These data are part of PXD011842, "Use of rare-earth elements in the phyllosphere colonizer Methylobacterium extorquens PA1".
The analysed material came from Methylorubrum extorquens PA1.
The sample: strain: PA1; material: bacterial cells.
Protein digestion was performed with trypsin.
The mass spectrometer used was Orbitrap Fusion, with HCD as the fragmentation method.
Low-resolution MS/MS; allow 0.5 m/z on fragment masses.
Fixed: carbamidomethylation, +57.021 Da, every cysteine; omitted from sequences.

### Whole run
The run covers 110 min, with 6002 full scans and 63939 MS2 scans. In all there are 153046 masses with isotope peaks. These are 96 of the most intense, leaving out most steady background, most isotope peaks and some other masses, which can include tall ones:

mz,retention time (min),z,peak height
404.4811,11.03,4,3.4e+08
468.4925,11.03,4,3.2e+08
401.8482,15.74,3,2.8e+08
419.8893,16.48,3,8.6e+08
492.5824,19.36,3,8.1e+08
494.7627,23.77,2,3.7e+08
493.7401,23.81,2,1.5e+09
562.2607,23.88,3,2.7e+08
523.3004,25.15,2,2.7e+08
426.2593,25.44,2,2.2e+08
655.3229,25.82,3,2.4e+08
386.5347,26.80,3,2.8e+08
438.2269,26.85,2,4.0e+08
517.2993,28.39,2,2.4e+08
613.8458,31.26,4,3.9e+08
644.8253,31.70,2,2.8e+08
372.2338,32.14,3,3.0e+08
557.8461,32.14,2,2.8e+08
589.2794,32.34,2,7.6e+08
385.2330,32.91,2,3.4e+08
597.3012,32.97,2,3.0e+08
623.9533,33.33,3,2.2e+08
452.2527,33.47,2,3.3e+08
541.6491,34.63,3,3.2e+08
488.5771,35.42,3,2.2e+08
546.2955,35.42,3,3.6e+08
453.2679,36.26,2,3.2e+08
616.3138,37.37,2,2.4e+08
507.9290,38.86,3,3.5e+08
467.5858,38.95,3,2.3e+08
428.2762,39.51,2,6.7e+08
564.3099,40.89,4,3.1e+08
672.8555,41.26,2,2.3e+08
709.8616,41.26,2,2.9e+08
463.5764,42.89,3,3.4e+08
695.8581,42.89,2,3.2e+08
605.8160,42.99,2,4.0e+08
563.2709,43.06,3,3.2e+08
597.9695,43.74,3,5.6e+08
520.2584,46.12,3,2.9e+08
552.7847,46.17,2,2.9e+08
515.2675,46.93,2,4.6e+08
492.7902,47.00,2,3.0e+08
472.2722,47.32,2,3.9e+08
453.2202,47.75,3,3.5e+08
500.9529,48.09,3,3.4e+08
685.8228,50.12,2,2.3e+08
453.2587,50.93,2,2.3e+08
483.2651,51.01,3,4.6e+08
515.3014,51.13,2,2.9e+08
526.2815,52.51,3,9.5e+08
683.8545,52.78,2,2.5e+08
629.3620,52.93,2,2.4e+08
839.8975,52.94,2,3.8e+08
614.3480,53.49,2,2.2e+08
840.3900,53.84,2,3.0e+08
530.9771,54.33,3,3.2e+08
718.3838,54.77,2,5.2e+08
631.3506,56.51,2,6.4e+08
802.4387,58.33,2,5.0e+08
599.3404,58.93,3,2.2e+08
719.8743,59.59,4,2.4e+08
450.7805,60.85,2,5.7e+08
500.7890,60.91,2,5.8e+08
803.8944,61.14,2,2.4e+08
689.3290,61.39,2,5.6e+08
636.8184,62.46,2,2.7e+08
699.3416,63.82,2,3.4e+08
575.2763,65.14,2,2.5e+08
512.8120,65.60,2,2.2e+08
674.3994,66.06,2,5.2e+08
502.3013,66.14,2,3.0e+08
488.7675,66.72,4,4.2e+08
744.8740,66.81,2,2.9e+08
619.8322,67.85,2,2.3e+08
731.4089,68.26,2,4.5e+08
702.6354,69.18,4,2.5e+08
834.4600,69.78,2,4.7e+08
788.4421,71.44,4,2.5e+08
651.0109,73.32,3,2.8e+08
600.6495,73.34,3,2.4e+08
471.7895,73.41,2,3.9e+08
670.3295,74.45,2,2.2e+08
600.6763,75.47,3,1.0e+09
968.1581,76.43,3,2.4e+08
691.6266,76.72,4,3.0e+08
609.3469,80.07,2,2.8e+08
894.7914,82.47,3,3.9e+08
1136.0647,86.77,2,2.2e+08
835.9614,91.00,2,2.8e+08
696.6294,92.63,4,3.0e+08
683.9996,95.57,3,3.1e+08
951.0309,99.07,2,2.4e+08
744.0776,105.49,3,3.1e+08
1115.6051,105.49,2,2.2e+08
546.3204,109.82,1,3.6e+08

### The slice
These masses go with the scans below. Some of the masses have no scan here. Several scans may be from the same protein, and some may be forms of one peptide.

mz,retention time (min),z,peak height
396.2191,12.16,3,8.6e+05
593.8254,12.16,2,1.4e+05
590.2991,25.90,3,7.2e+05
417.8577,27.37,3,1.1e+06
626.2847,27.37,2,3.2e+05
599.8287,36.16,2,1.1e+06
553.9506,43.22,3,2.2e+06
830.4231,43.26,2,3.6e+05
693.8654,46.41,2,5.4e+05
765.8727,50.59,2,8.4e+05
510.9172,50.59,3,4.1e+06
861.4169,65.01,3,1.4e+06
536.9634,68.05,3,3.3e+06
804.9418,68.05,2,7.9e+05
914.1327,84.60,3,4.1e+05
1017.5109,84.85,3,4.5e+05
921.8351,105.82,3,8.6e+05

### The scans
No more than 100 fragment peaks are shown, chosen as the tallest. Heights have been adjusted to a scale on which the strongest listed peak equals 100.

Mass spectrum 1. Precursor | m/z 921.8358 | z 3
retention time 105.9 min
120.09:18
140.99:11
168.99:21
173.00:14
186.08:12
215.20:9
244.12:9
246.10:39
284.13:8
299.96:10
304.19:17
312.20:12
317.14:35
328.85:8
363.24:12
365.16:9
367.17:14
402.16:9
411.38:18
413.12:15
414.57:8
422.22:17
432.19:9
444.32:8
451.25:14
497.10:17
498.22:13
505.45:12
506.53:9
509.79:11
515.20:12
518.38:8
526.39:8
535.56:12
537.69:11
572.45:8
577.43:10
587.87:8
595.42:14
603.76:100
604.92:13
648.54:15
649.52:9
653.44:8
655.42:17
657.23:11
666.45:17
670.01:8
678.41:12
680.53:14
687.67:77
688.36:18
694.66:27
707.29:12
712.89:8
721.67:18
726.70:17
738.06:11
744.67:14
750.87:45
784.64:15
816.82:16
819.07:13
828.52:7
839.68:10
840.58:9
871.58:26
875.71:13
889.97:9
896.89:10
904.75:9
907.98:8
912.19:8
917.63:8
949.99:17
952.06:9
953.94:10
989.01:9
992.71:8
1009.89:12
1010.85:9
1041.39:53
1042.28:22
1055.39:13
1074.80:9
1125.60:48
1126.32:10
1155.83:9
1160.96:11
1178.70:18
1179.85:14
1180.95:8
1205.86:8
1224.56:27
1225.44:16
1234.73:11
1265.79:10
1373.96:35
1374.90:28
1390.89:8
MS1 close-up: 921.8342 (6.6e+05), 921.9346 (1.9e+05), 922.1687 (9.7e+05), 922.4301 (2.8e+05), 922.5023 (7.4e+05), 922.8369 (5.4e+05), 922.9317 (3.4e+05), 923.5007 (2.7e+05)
Proposed peptides:
* MNAPTPAPSPVDVIPAPVGLLAELTHR	very high, 99%
Source protein: PqqA peptide cyclase (pqqE, A9W3R0, Methylorubrum extorquens)
Annotated peaks: 312.20 -> y2 +HR; 413.12 -> y3 +T; 526.39 -> y4 +L; 655.42 -> y5 +E; 839.68 -> y7 +LA; 1205.86 -> y11; 603.76 -> y11²⁺; 1373.96 -> y13 +PA; 687.67 -> y13²⁺; 1041.39 -> y20²⁺; 1125.60 -> y22²⁺ +PA; 750.87 -> y22³⁺; 1224.56 -> y24²⁺ +PT; 246.10 -> b2 +MN; 317.14 -> b3 +A; 515.20 -> b5 +PT; 1178.70 -> b12; 1390.89 -> b14 +VI; 828.52 -> b17²⁺ +PAP; 1055.39 -> b22²⁺; 992.71 -> y19²⁺ or y9-NH3; 1179.85 -> b12 isotope; 1374.90 -> y13 isotope

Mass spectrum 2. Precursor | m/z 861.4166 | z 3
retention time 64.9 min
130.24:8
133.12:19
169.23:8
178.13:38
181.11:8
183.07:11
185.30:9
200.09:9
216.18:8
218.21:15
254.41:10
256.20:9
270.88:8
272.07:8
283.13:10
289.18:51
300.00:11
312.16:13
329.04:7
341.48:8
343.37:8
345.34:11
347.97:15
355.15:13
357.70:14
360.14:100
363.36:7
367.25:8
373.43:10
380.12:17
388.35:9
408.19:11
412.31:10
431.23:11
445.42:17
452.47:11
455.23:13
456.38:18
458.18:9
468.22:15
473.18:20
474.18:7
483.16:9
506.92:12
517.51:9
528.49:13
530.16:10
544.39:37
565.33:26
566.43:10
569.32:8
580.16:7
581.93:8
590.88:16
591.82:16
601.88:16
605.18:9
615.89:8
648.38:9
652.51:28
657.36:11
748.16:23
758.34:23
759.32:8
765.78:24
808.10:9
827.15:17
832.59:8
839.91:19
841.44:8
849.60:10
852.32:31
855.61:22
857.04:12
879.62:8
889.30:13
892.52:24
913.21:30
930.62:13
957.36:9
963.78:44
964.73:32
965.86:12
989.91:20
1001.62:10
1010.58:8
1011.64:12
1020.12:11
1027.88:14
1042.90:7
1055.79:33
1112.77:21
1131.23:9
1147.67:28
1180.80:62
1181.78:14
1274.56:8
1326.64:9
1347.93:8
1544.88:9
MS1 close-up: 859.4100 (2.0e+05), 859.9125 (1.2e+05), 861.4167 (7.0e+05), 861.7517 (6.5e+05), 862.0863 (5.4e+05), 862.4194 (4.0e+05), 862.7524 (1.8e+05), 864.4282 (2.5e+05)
Proposed peptides:
* CQALALTGDAANTDPACSLSPLHAK	very high, 99%
Source protein: PqqA peptide cyclase (pqqE, A9W3R0, Methylorubrum extorquens)
Annotated peaks: 218.21 -> y2 +AK; 355.15 -> y3 +H; 178.13 -> y3²⁺; 468.22 -> y4 +L; 565.33 -> y5 +P; 652.51 -> y6 +S; 852.32 -> y8 +SL; 506.92 -> y9²⁺ +C; 1180.80 -> y11 +PA; 590.88 -> y11²⁺; 648.38 -> y12²⁺ +D; 827.15 -> y16²⁺; 913.21 -> y18²⁺ +GD; 963.78 -> y19²⁺ +T; 1020.12 -> y20²⁺ +L; 1055.79 -> y21²⁺ +A; 1147.67 -> y23²⁺ +AL; 289.18 -> b2 +CQ; 360.14 -> b3 +A; 473.18 -> b4 +L; 544.39 -> b5 +A; 657.36 -> b6 +L; 758.34 -> b7 +T; 930.62 -> b9 +GD; 1001.62 -> b10 +A; 200.09 -> y2-H2O; 272.07 -> b2-NH3; 455.23 -> b4-H2O; 857.04 -> b17-H2O²⁺; 133.12 -> a1; 855.61 -> p-H2O³⁺; 474.18 -> b4 isotope; 566.43 -> y5 isotope; 759.32 -> b7 isotope; 1181.78 -> y11 isotope

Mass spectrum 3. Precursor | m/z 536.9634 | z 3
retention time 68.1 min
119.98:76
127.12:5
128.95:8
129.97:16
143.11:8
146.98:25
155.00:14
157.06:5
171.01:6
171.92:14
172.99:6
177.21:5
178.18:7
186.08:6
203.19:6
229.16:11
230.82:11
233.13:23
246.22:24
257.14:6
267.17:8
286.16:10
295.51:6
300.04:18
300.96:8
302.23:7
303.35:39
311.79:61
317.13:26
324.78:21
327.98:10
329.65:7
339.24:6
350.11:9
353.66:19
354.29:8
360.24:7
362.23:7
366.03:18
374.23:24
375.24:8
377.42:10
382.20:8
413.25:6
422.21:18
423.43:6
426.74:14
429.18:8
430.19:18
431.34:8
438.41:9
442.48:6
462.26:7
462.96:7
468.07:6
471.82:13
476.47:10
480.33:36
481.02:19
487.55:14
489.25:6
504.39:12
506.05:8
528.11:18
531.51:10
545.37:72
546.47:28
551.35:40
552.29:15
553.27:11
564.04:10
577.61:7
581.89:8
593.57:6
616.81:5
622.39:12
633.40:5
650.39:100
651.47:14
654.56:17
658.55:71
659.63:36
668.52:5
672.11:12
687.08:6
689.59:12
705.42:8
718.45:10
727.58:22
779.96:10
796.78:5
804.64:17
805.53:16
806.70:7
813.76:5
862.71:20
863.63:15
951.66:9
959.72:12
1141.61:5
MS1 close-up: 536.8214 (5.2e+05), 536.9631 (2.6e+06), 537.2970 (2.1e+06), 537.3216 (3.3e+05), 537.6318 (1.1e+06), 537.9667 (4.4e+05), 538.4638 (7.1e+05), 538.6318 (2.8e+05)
Proposed peptides:
* GNIHEVPGFIDLAVK	very high, 99%
Source protein: PqqA peptide cyclase (pqqE, A9W3R0, Methylorubrum extorquens)
Annotated peaks: 146.98 -> y1 +K; 246.22 -> y2 +V; 317.13 -> y3 +A; 430.19 -> y4 +L; 545.37 -> y5 +D; 658.55 -> y6 +I; 862.71 -> y8 +GF; 959.72 -> y9 +P; 480.33 -> y9²⁺; 171.92 -> b2 +GN; 422.21 -> b4 +IH; 551.35 -> b5 +E; 650.39 -> b6 +V; 374.23 -> b7²⁺ +P; 951.66 -> b9 +GF; 476.47 -> b9²⁺; 229.16 -> y2-NH3; 155.00 -> b2-NH3; 633.40 -> b6-NH3; 257.14 -> a3; 622.39 -> a6; 119.98 -> immonium F; 546.47 -> y5 isotope; 552.29 -> b5 isotope; 651.47 -> b6 isotope; 659.63 -> y6 isotope

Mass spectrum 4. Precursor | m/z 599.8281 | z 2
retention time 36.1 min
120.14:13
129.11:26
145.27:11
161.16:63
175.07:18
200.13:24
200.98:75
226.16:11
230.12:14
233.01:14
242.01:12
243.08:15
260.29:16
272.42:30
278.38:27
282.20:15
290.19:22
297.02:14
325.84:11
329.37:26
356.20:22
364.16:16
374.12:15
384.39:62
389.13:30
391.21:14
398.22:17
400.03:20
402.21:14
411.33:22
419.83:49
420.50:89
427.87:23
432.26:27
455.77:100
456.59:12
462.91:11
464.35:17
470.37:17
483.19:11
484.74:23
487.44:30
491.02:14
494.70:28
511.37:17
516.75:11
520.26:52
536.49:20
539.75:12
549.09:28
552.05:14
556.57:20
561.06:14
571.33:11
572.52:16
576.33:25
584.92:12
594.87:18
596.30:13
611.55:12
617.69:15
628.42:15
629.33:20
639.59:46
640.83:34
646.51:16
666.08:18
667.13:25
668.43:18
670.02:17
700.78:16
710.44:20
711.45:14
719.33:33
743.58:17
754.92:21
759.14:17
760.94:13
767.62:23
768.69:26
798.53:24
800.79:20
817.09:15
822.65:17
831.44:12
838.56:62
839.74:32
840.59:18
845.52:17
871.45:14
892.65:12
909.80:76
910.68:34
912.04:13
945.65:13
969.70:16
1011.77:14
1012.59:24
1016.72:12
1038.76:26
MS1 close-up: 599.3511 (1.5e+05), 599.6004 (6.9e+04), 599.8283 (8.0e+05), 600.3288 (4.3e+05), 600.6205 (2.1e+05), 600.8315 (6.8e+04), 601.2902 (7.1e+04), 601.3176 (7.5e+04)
Proposed peptides:
* RIGALQAGAAEAA	low, 45%
* other	low, 55%
Source protein: tRNA-specific 2-thiouridylase MnmA (mnmA, A9W8W7, Methylorubrum extorquens), if the peptide is right
Annotated peaks: 161.16 -> y2 +AA; 290.19 -> y3 +E; 432.26 -> y5 +AA; 398.22 -> b4; 511.37 -> b5 +L; 639.59 -> b6 +Q; 710.44 -> b7 +A; 767.62 -> b8 +G; 384.39 -> b8²⁺; 838.56 -> b9 +A; 419.83 -> b9²⁺; 909.80 -> b10 +A; 1038.76 -> b11 +E; 892.65 -> b10-NH3; 129.11 -> a1; 839.74 -> b9 isotope; 910.68 -> b10 isotope

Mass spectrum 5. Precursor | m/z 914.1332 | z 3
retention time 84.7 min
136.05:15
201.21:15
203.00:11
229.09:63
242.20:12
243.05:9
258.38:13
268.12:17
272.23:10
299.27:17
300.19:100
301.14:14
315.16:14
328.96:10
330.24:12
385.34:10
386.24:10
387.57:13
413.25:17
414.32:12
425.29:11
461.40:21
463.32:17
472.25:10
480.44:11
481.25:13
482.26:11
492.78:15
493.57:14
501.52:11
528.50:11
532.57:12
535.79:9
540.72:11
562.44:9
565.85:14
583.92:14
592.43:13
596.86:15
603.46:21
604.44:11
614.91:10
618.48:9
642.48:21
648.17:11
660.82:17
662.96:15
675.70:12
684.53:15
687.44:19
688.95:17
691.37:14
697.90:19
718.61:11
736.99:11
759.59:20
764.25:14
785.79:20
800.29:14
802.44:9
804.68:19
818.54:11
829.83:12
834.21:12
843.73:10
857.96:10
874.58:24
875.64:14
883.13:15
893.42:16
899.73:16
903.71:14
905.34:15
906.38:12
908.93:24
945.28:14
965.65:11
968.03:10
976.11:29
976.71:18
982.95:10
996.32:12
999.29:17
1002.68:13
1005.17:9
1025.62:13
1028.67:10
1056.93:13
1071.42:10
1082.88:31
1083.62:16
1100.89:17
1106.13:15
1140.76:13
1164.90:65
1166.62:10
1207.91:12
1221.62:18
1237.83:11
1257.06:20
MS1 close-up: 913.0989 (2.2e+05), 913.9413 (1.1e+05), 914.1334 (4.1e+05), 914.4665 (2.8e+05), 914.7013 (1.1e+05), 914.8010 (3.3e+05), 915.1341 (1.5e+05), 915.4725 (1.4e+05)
Proposed peptides:
* LDALYDVGLDHVQLSVQGVDAANAEK	high, 90%
Source protein: PqqA peptide cyclase (pqqE, A9W3R0, Methylorubrum extorquens)
Annotated peaks: 461.40 -> y4; 603.46 -> y6 +AA; 718.61 -> y7 +D; 874.58 -> y9 +GV; 1002.68 -> y10 +Q; 976.11 -> y19²⁺; 1025.62 -> y20²⁺ +V; 1082.88 -> y21²⁺ +D; 1164.90 -> y22²⁺ +Y; 1257.06 -> y24²⁺ +AL; 229.09 -> b2 +LD; 300.19 -> b3 +A; 413.25 -> b4 +L; 691.37 -> b6 +YD; 1140.76 -> b22²⁺; 201.21 -> a2; 272.23 -> a3; 136.05 -> immonium Y; 875.64 -> y9 isotope

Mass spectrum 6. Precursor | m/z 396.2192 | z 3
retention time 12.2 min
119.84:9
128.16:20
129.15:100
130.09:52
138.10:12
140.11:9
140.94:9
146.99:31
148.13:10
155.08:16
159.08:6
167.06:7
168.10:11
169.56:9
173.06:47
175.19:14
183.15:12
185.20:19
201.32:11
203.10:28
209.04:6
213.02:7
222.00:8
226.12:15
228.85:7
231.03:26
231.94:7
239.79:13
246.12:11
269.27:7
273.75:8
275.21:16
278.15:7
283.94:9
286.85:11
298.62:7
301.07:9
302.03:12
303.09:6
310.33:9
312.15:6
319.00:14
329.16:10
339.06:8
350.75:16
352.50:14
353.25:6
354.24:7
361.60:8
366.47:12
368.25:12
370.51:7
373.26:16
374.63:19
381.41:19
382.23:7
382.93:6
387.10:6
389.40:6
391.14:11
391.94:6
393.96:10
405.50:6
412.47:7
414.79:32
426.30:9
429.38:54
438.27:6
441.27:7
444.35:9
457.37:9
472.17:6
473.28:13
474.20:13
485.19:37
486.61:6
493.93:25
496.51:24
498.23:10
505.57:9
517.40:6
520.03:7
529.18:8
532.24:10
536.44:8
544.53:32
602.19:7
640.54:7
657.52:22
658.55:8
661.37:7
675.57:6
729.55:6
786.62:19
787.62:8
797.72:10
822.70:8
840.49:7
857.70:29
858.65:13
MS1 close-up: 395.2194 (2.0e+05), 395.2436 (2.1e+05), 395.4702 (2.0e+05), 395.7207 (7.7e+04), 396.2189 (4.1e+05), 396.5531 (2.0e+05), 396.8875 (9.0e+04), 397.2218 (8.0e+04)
Proposed peptides:
* VTEAEGRPTVK	very high, 99%
Source protein: Nicotinate phosphoribosyltransferase (pncB, A0A1S1P702, Methylorubrum extorquens)
Annotated peaks: 146.99 -> y1 +K; 246.12 -> y2 +V; 444.35 -> y4 +PT; 301.07 -> y5²⁺ +R; 657.52 -> y6 +G; 786.62 -> y7 +E; 393.96 -> y7²⁺; 857.70 -> y8 +A; 429.38 -> y8²⁺; 493.93 -> y9²⁺ +E; 544.53 -> y10²⁺ +T; 840.49 -> b8; 129.15 -> y1-H2O; 183.15 -> b2-H2O; 173.06 -> a2; 658.55 -> y6 isotope; 787.62 -> y7 isotope; 858.65 -> y8 isotope

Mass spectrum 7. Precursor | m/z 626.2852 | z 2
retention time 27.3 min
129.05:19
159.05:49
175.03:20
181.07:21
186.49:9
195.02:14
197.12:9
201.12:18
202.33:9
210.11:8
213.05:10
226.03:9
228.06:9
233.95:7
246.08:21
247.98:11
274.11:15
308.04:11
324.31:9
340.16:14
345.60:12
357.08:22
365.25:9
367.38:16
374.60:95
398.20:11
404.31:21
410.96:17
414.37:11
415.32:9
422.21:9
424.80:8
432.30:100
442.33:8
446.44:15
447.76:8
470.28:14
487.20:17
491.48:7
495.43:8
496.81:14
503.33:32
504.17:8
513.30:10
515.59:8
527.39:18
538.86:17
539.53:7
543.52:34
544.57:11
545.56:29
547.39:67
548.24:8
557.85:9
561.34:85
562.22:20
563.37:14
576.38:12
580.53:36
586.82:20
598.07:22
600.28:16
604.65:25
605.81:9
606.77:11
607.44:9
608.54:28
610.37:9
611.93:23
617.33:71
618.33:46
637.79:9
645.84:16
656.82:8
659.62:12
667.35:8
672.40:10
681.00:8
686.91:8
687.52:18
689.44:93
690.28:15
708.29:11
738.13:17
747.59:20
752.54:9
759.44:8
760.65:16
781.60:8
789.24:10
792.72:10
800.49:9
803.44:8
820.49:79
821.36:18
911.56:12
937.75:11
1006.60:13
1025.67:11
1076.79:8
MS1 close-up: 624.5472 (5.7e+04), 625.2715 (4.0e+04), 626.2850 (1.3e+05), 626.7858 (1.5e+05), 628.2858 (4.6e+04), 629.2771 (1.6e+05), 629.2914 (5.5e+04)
Proposed peptides:
* GTSWMKEPCR	very high, 99%
Source protein: PqqA peptide cyclase (pqqE, A9W3R0, Methylorubrum extorquens)
Annotated peaks: 561.34 -> y4; 689.44 -> y5 +K; 820.49 -> y6 +M; 1006.60 -> y7 +W; 547.39 -> y8²⁺ +S; 598.07 -> y9²⁺ +T; 246.08 -> b3 +GTS; 539.53 -> b9²⁺; 672.40 -> y5-NH3; 404.31 -> a4; 410.96 -> y6²⁺ or b7²⁺; 432.30 -> y3 or b4; 803.44 -> b7-NH3 or y6-NH3; 617.33 -> p-H2O²⁺; 562.22 -> y4 isotope; 690.28 -> y5 isotope; 821.36 -> y6 isotope

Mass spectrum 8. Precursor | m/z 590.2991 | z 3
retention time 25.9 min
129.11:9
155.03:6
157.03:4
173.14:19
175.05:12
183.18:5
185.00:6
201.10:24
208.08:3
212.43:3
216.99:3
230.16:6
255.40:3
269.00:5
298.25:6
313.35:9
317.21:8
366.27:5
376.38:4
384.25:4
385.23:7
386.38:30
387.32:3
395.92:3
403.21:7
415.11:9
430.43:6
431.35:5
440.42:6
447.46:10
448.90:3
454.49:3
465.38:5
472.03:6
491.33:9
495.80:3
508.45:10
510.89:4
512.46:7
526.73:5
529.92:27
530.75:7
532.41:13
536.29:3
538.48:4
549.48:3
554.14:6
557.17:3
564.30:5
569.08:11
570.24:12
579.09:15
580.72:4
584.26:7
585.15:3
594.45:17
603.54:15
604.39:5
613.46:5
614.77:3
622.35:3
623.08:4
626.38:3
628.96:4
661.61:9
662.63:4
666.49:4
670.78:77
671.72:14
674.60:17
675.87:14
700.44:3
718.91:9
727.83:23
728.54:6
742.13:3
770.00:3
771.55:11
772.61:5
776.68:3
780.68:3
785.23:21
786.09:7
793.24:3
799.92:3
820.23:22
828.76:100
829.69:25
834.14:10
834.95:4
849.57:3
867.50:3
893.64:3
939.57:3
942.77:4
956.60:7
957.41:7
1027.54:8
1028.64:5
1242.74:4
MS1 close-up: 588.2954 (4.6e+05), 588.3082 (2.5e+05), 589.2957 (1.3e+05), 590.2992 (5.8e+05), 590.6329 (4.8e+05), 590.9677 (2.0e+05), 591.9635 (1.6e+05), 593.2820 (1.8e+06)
Proposed peptides:
* ISDNPSKAQGPAAEVER	very high, 99%
Source protein: Nicotinate phosphoribosyltransferase (pncB, A0A1S1P702, Methylorubrum extorquens)
Annotated peaks: 175.05 -> y1 +R; 532.41 -> y4 +EVE; 603.54 -> y5 +A; 674.60 -> y6 +A; 771.55 -> y7 +P; 956.60 -> y9 +QG; 1027.54 -> y10 +A; 1242.74 -> y12 +SK; 670.78 -> y13²⁺ +P; 447.46 -> y13³⁺; 727.83 -> y14²⁺ +N; 785.23 -> y15²⁺ +D; 828.76 -> y16²⁺ +S; 201.10 -> b2 +IS; 430.43 -> b4 +DN; 661.61 -> y13-H2O²⁺; 298.25 -> b3-H2O; 173.14 -> a2; 415.11 -> y8²⁺ or y12³⁺; 604.39 -> y5 isotope; 772.61 -> y7 isotope; 1028.64 -> y10 isotope

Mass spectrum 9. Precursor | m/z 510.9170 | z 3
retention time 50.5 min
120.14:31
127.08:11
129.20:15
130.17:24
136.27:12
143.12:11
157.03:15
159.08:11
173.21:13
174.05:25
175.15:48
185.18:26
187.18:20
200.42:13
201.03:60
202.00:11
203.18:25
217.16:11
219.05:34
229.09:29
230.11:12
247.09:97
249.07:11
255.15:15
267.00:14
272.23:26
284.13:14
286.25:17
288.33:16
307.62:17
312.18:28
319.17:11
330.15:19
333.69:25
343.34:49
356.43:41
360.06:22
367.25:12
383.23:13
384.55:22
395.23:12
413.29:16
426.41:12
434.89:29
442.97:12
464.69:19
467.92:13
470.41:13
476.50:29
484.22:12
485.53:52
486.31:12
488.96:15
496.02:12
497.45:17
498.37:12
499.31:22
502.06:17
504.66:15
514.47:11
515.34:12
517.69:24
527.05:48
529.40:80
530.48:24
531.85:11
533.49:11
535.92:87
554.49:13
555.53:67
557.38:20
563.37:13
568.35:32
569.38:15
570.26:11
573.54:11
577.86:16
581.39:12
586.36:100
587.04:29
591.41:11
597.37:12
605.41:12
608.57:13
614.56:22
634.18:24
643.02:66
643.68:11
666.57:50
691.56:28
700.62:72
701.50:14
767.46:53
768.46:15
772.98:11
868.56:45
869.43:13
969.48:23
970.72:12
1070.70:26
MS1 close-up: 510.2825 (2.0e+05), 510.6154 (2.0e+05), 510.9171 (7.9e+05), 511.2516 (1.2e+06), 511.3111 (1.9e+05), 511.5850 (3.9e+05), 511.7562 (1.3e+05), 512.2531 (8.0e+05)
Proposed peptides:
* MDLTTTTTHWAPR	very high, 99%
Source protein: DoxX family protein (TK0001_6022, A0A2N9AZ35, Methylorubrum extorquens)
Annotated peaks: 175.15 -> y1 +R; 272.23 -> y2 +P; 343.34 -> y3 +A; 529.40 -> y4 +W; 666.57 -> y5 +H; 767.46 -> y6 +T; 384.55 -> y6²⁺; 868.56 -> y7 +T; 434.89 -> y7²⁺; 485.53 -> y8²⁺ +T; 1070.70 -> y9 +T; 535.92 -> y9²⁺; 586.36 -> y10²⁺ +T; 643.02 -> y11²⁺ +L; 700.62 -> y12²⁺ +D; 247.09 -> b2 +MD; 502.06 -> b9²⁺; 219.05 -> a2; 530.48 -> y4 isotope; 768.46 -> y6 isotope; 869.43 -> y7 isotope

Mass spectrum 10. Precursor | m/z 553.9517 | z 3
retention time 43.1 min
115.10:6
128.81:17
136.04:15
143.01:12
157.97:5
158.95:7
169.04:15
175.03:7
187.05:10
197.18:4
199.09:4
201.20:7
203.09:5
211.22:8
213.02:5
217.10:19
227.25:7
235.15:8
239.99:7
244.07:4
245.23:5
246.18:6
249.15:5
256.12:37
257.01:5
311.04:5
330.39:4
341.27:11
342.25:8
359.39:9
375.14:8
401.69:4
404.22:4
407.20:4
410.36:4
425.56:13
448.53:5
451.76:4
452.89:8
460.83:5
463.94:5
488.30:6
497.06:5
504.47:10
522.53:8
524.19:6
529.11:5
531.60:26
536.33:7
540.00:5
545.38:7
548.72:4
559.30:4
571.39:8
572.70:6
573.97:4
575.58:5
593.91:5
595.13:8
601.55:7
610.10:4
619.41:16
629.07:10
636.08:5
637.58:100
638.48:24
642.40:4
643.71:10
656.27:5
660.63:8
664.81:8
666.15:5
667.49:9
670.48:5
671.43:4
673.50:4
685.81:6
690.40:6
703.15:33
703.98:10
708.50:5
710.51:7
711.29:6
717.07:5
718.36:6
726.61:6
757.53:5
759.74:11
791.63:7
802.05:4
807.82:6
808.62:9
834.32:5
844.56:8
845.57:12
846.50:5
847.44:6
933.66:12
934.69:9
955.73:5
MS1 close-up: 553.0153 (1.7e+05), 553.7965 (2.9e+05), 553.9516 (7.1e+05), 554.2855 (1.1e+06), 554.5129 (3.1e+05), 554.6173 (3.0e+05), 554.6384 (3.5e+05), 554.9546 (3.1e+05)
Proposed peptides:
* AALMPDKSQVDESIR	very high, 99%
Source protein: PqqA peptide cyclase (pqqE, A9W3R0, Methylorubrum extorquens)
Annotated peaks: 504.47 -> y4; 619.41 -> y5 +D; 718.36 -> y6 +V; 933.66 -> y8 +SQ; 531.60 -> y9²⁺ +K; 637.58 -> y11²⁺ +PD; 425.56 -> y11³⁺; 703.15 -> y12²⁺ +M; 759.74 -> y13²⁺ +L; 143.01 -> b2 +AA; 256.12 -> b3 +L; 128.81 -> b3²⁺; 643.71 -> b12²⁺; 522.53 -> y9-H2O²⁺; 571.39 -> a6; 934.69 -> y8 isotope

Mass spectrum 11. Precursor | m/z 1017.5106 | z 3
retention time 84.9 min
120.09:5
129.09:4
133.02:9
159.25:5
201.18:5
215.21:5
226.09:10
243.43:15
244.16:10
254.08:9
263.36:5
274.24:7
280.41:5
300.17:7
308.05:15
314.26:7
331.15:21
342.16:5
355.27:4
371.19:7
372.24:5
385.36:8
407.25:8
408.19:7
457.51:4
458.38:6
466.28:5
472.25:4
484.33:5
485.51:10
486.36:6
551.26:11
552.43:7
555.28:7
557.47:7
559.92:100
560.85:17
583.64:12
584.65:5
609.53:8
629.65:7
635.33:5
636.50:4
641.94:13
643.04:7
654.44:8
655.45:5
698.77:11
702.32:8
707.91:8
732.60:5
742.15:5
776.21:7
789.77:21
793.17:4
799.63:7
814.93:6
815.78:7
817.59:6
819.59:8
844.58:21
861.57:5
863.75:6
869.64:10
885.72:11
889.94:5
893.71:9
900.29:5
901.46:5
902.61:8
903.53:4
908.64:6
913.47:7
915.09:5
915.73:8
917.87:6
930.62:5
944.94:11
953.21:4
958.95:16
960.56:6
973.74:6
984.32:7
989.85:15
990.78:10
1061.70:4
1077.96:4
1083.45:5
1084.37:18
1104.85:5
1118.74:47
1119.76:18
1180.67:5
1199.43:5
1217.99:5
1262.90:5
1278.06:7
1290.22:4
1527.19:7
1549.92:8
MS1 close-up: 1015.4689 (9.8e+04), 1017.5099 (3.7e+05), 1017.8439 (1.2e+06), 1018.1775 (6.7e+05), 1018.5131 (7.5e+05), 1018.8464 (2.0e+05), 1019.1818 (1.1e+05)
Proposed peptides:
* ELGLAVADKADSQDICFVPQGGYADVIAK	very high, 98%
Source protein: tRNA-specific 2-thiouridylase MnmA (mnmA, A9W8W7, Methylorubrum extorquens)
Annotated peaks: 331.15 -> y3 +IAK; 893.71 -> y9; 1118.74 -> y11 +PQ; 559.92 -> y11²⁺; 1217.99 -> y12 +V; 609.53 -> y12²⁺; 1199.43 -> y22²⁺; 243.43 -> b2 +EL; 484.33 -> b5 +GLA; 583.64 -> b6 +V; 654.44 -> b7 +A; 698.77 -> b14-H2O²⁺; 869.64 -> a9; 584.65 -> b6 isotope; 1119.76 -> y11 isotope

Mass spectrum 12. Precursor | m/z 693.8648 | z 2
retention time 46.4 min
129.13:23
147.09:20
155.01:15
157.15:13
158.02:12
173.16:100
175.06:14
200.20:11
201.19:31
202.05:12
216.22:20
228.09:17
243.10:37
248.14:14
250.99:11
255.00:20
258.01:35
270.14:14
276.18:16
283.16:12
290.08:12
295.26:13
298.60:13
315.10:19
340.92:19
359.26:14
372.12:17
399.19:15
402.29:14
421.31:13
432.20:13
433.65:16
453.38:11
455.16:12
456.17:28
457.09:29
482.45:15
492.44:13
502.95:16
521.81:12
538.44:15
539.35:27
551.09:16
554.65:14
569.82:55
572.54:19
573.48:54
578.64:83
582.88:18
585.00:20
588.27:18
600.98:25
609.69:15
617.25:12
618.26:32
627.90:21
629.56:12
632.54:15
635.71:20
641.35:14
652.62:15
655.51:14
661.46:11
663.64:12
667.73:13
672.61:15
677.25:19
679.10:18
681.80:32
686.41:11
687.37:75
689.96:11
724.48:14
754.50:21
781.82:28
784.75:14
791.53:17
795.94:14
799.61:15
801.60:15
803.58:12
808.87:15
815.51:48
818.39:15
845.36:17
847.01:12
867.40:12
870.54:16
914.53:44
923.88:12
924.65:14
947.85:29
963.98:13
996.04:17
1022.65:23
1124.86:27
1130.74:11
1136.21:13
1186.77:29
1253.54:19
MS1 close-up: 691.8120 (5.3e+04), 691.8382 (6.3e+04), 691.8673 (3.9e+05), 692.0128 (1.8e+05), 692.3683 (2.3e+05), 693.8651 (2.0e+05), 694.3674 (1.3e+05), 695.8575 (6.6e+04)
Proposed peptides:
* SIGTNVQNPLSEK	very high, 99%
Source protein: PqqA peptide cyclase (pqqE, A9W3R0, Methylorubrum extorquens)
Annotated peaks: 147.09 -> y1 +K; 276.18 -> y2 +E; 573.48 -> y5 +PLS; 687.37 -> y6 +N; 815.51 -> y7 +Q; 914.53 -> y8 +V; 1186.77 -> y11 +GTN; 201.19 -> b2 +SI; 258.01 -> b3 +G; 359.26 -> b4 +T; 572.54 -> b6 +NV; 129.13 -> y1-H2O; 455.16 -> b5-H2O; 456.17 -> b5-NH3; 173.16 -> a2

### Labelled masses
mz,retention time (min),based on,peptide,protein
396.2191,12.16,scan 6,VTEAEGRPTVK,pncB
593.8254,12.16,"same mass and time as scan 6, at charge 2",VTEAEGRPTVK,pncB
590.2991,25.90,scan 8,ISDNPSKAQGPAAEVER,pncB
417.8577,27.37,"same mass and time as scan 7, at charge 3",GTSWMKEPCR,pqqE
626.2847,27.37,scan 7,GTSWMKEPCR,pqqE
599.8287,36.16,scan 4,RIGALQAGAAEAA (only a guess),"mnmA, if the peptide is right"
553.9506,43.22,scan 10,AALMPDKSQVDESIR,pqqE
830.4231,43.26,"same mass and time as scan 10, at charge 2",AALMPDKSQVDESIR,pqqE
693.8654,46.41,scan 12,SIGTNVQNPLSEK,pqqE
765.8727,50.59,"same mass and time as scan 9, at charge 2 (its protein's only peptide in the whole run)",MDLTTTTTHWAPR,DoxX family protein (A0A2N9AZ35) (rests on one peptide)
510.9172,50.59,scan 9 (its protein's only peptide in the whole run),MDLTTTTTHWAPR,DoxX family protein (A0A2N9AZ35) (rests on one peptide)
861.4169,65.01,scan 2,CQALALTGDAANTDPACSLSPLHAK,pqqE
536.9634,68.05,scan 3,GNIHEVPGFIDLAVK,pqqE
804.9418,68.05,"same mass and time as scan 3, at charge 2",GNIHEVPGFIDLAVK,pqqE
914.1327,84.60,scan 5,LDALYDVGLDHVQLSVQGVDAANAEK,pqqE
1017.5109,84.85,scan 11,ELGLAVADKADSQDICFVPQGGYADVIAK,mnmA
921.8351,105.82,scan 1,MNAPTPAPSPVDVIPAPVGLLAELTHR,pqqE

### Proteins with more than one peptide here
- Scans 1, 2, 3, 5, 7, 10 and 12: 7 peptides of PqqA peptide cyclase (pqqE, A9W3R0, Methylorubrum extorquens). These scans cover residues 1-27, 109-134, 168-182, 204-218, 302-311, 325-349 and 369-381 of its 384 residues.
- Scans 6 and 8: 2 peptides of Nicotinate phosphoribosyltransferase (pncB, A0A1S1P702, Methylorubrum extorquens). These scans cover residues 388-415 of its 432 residues.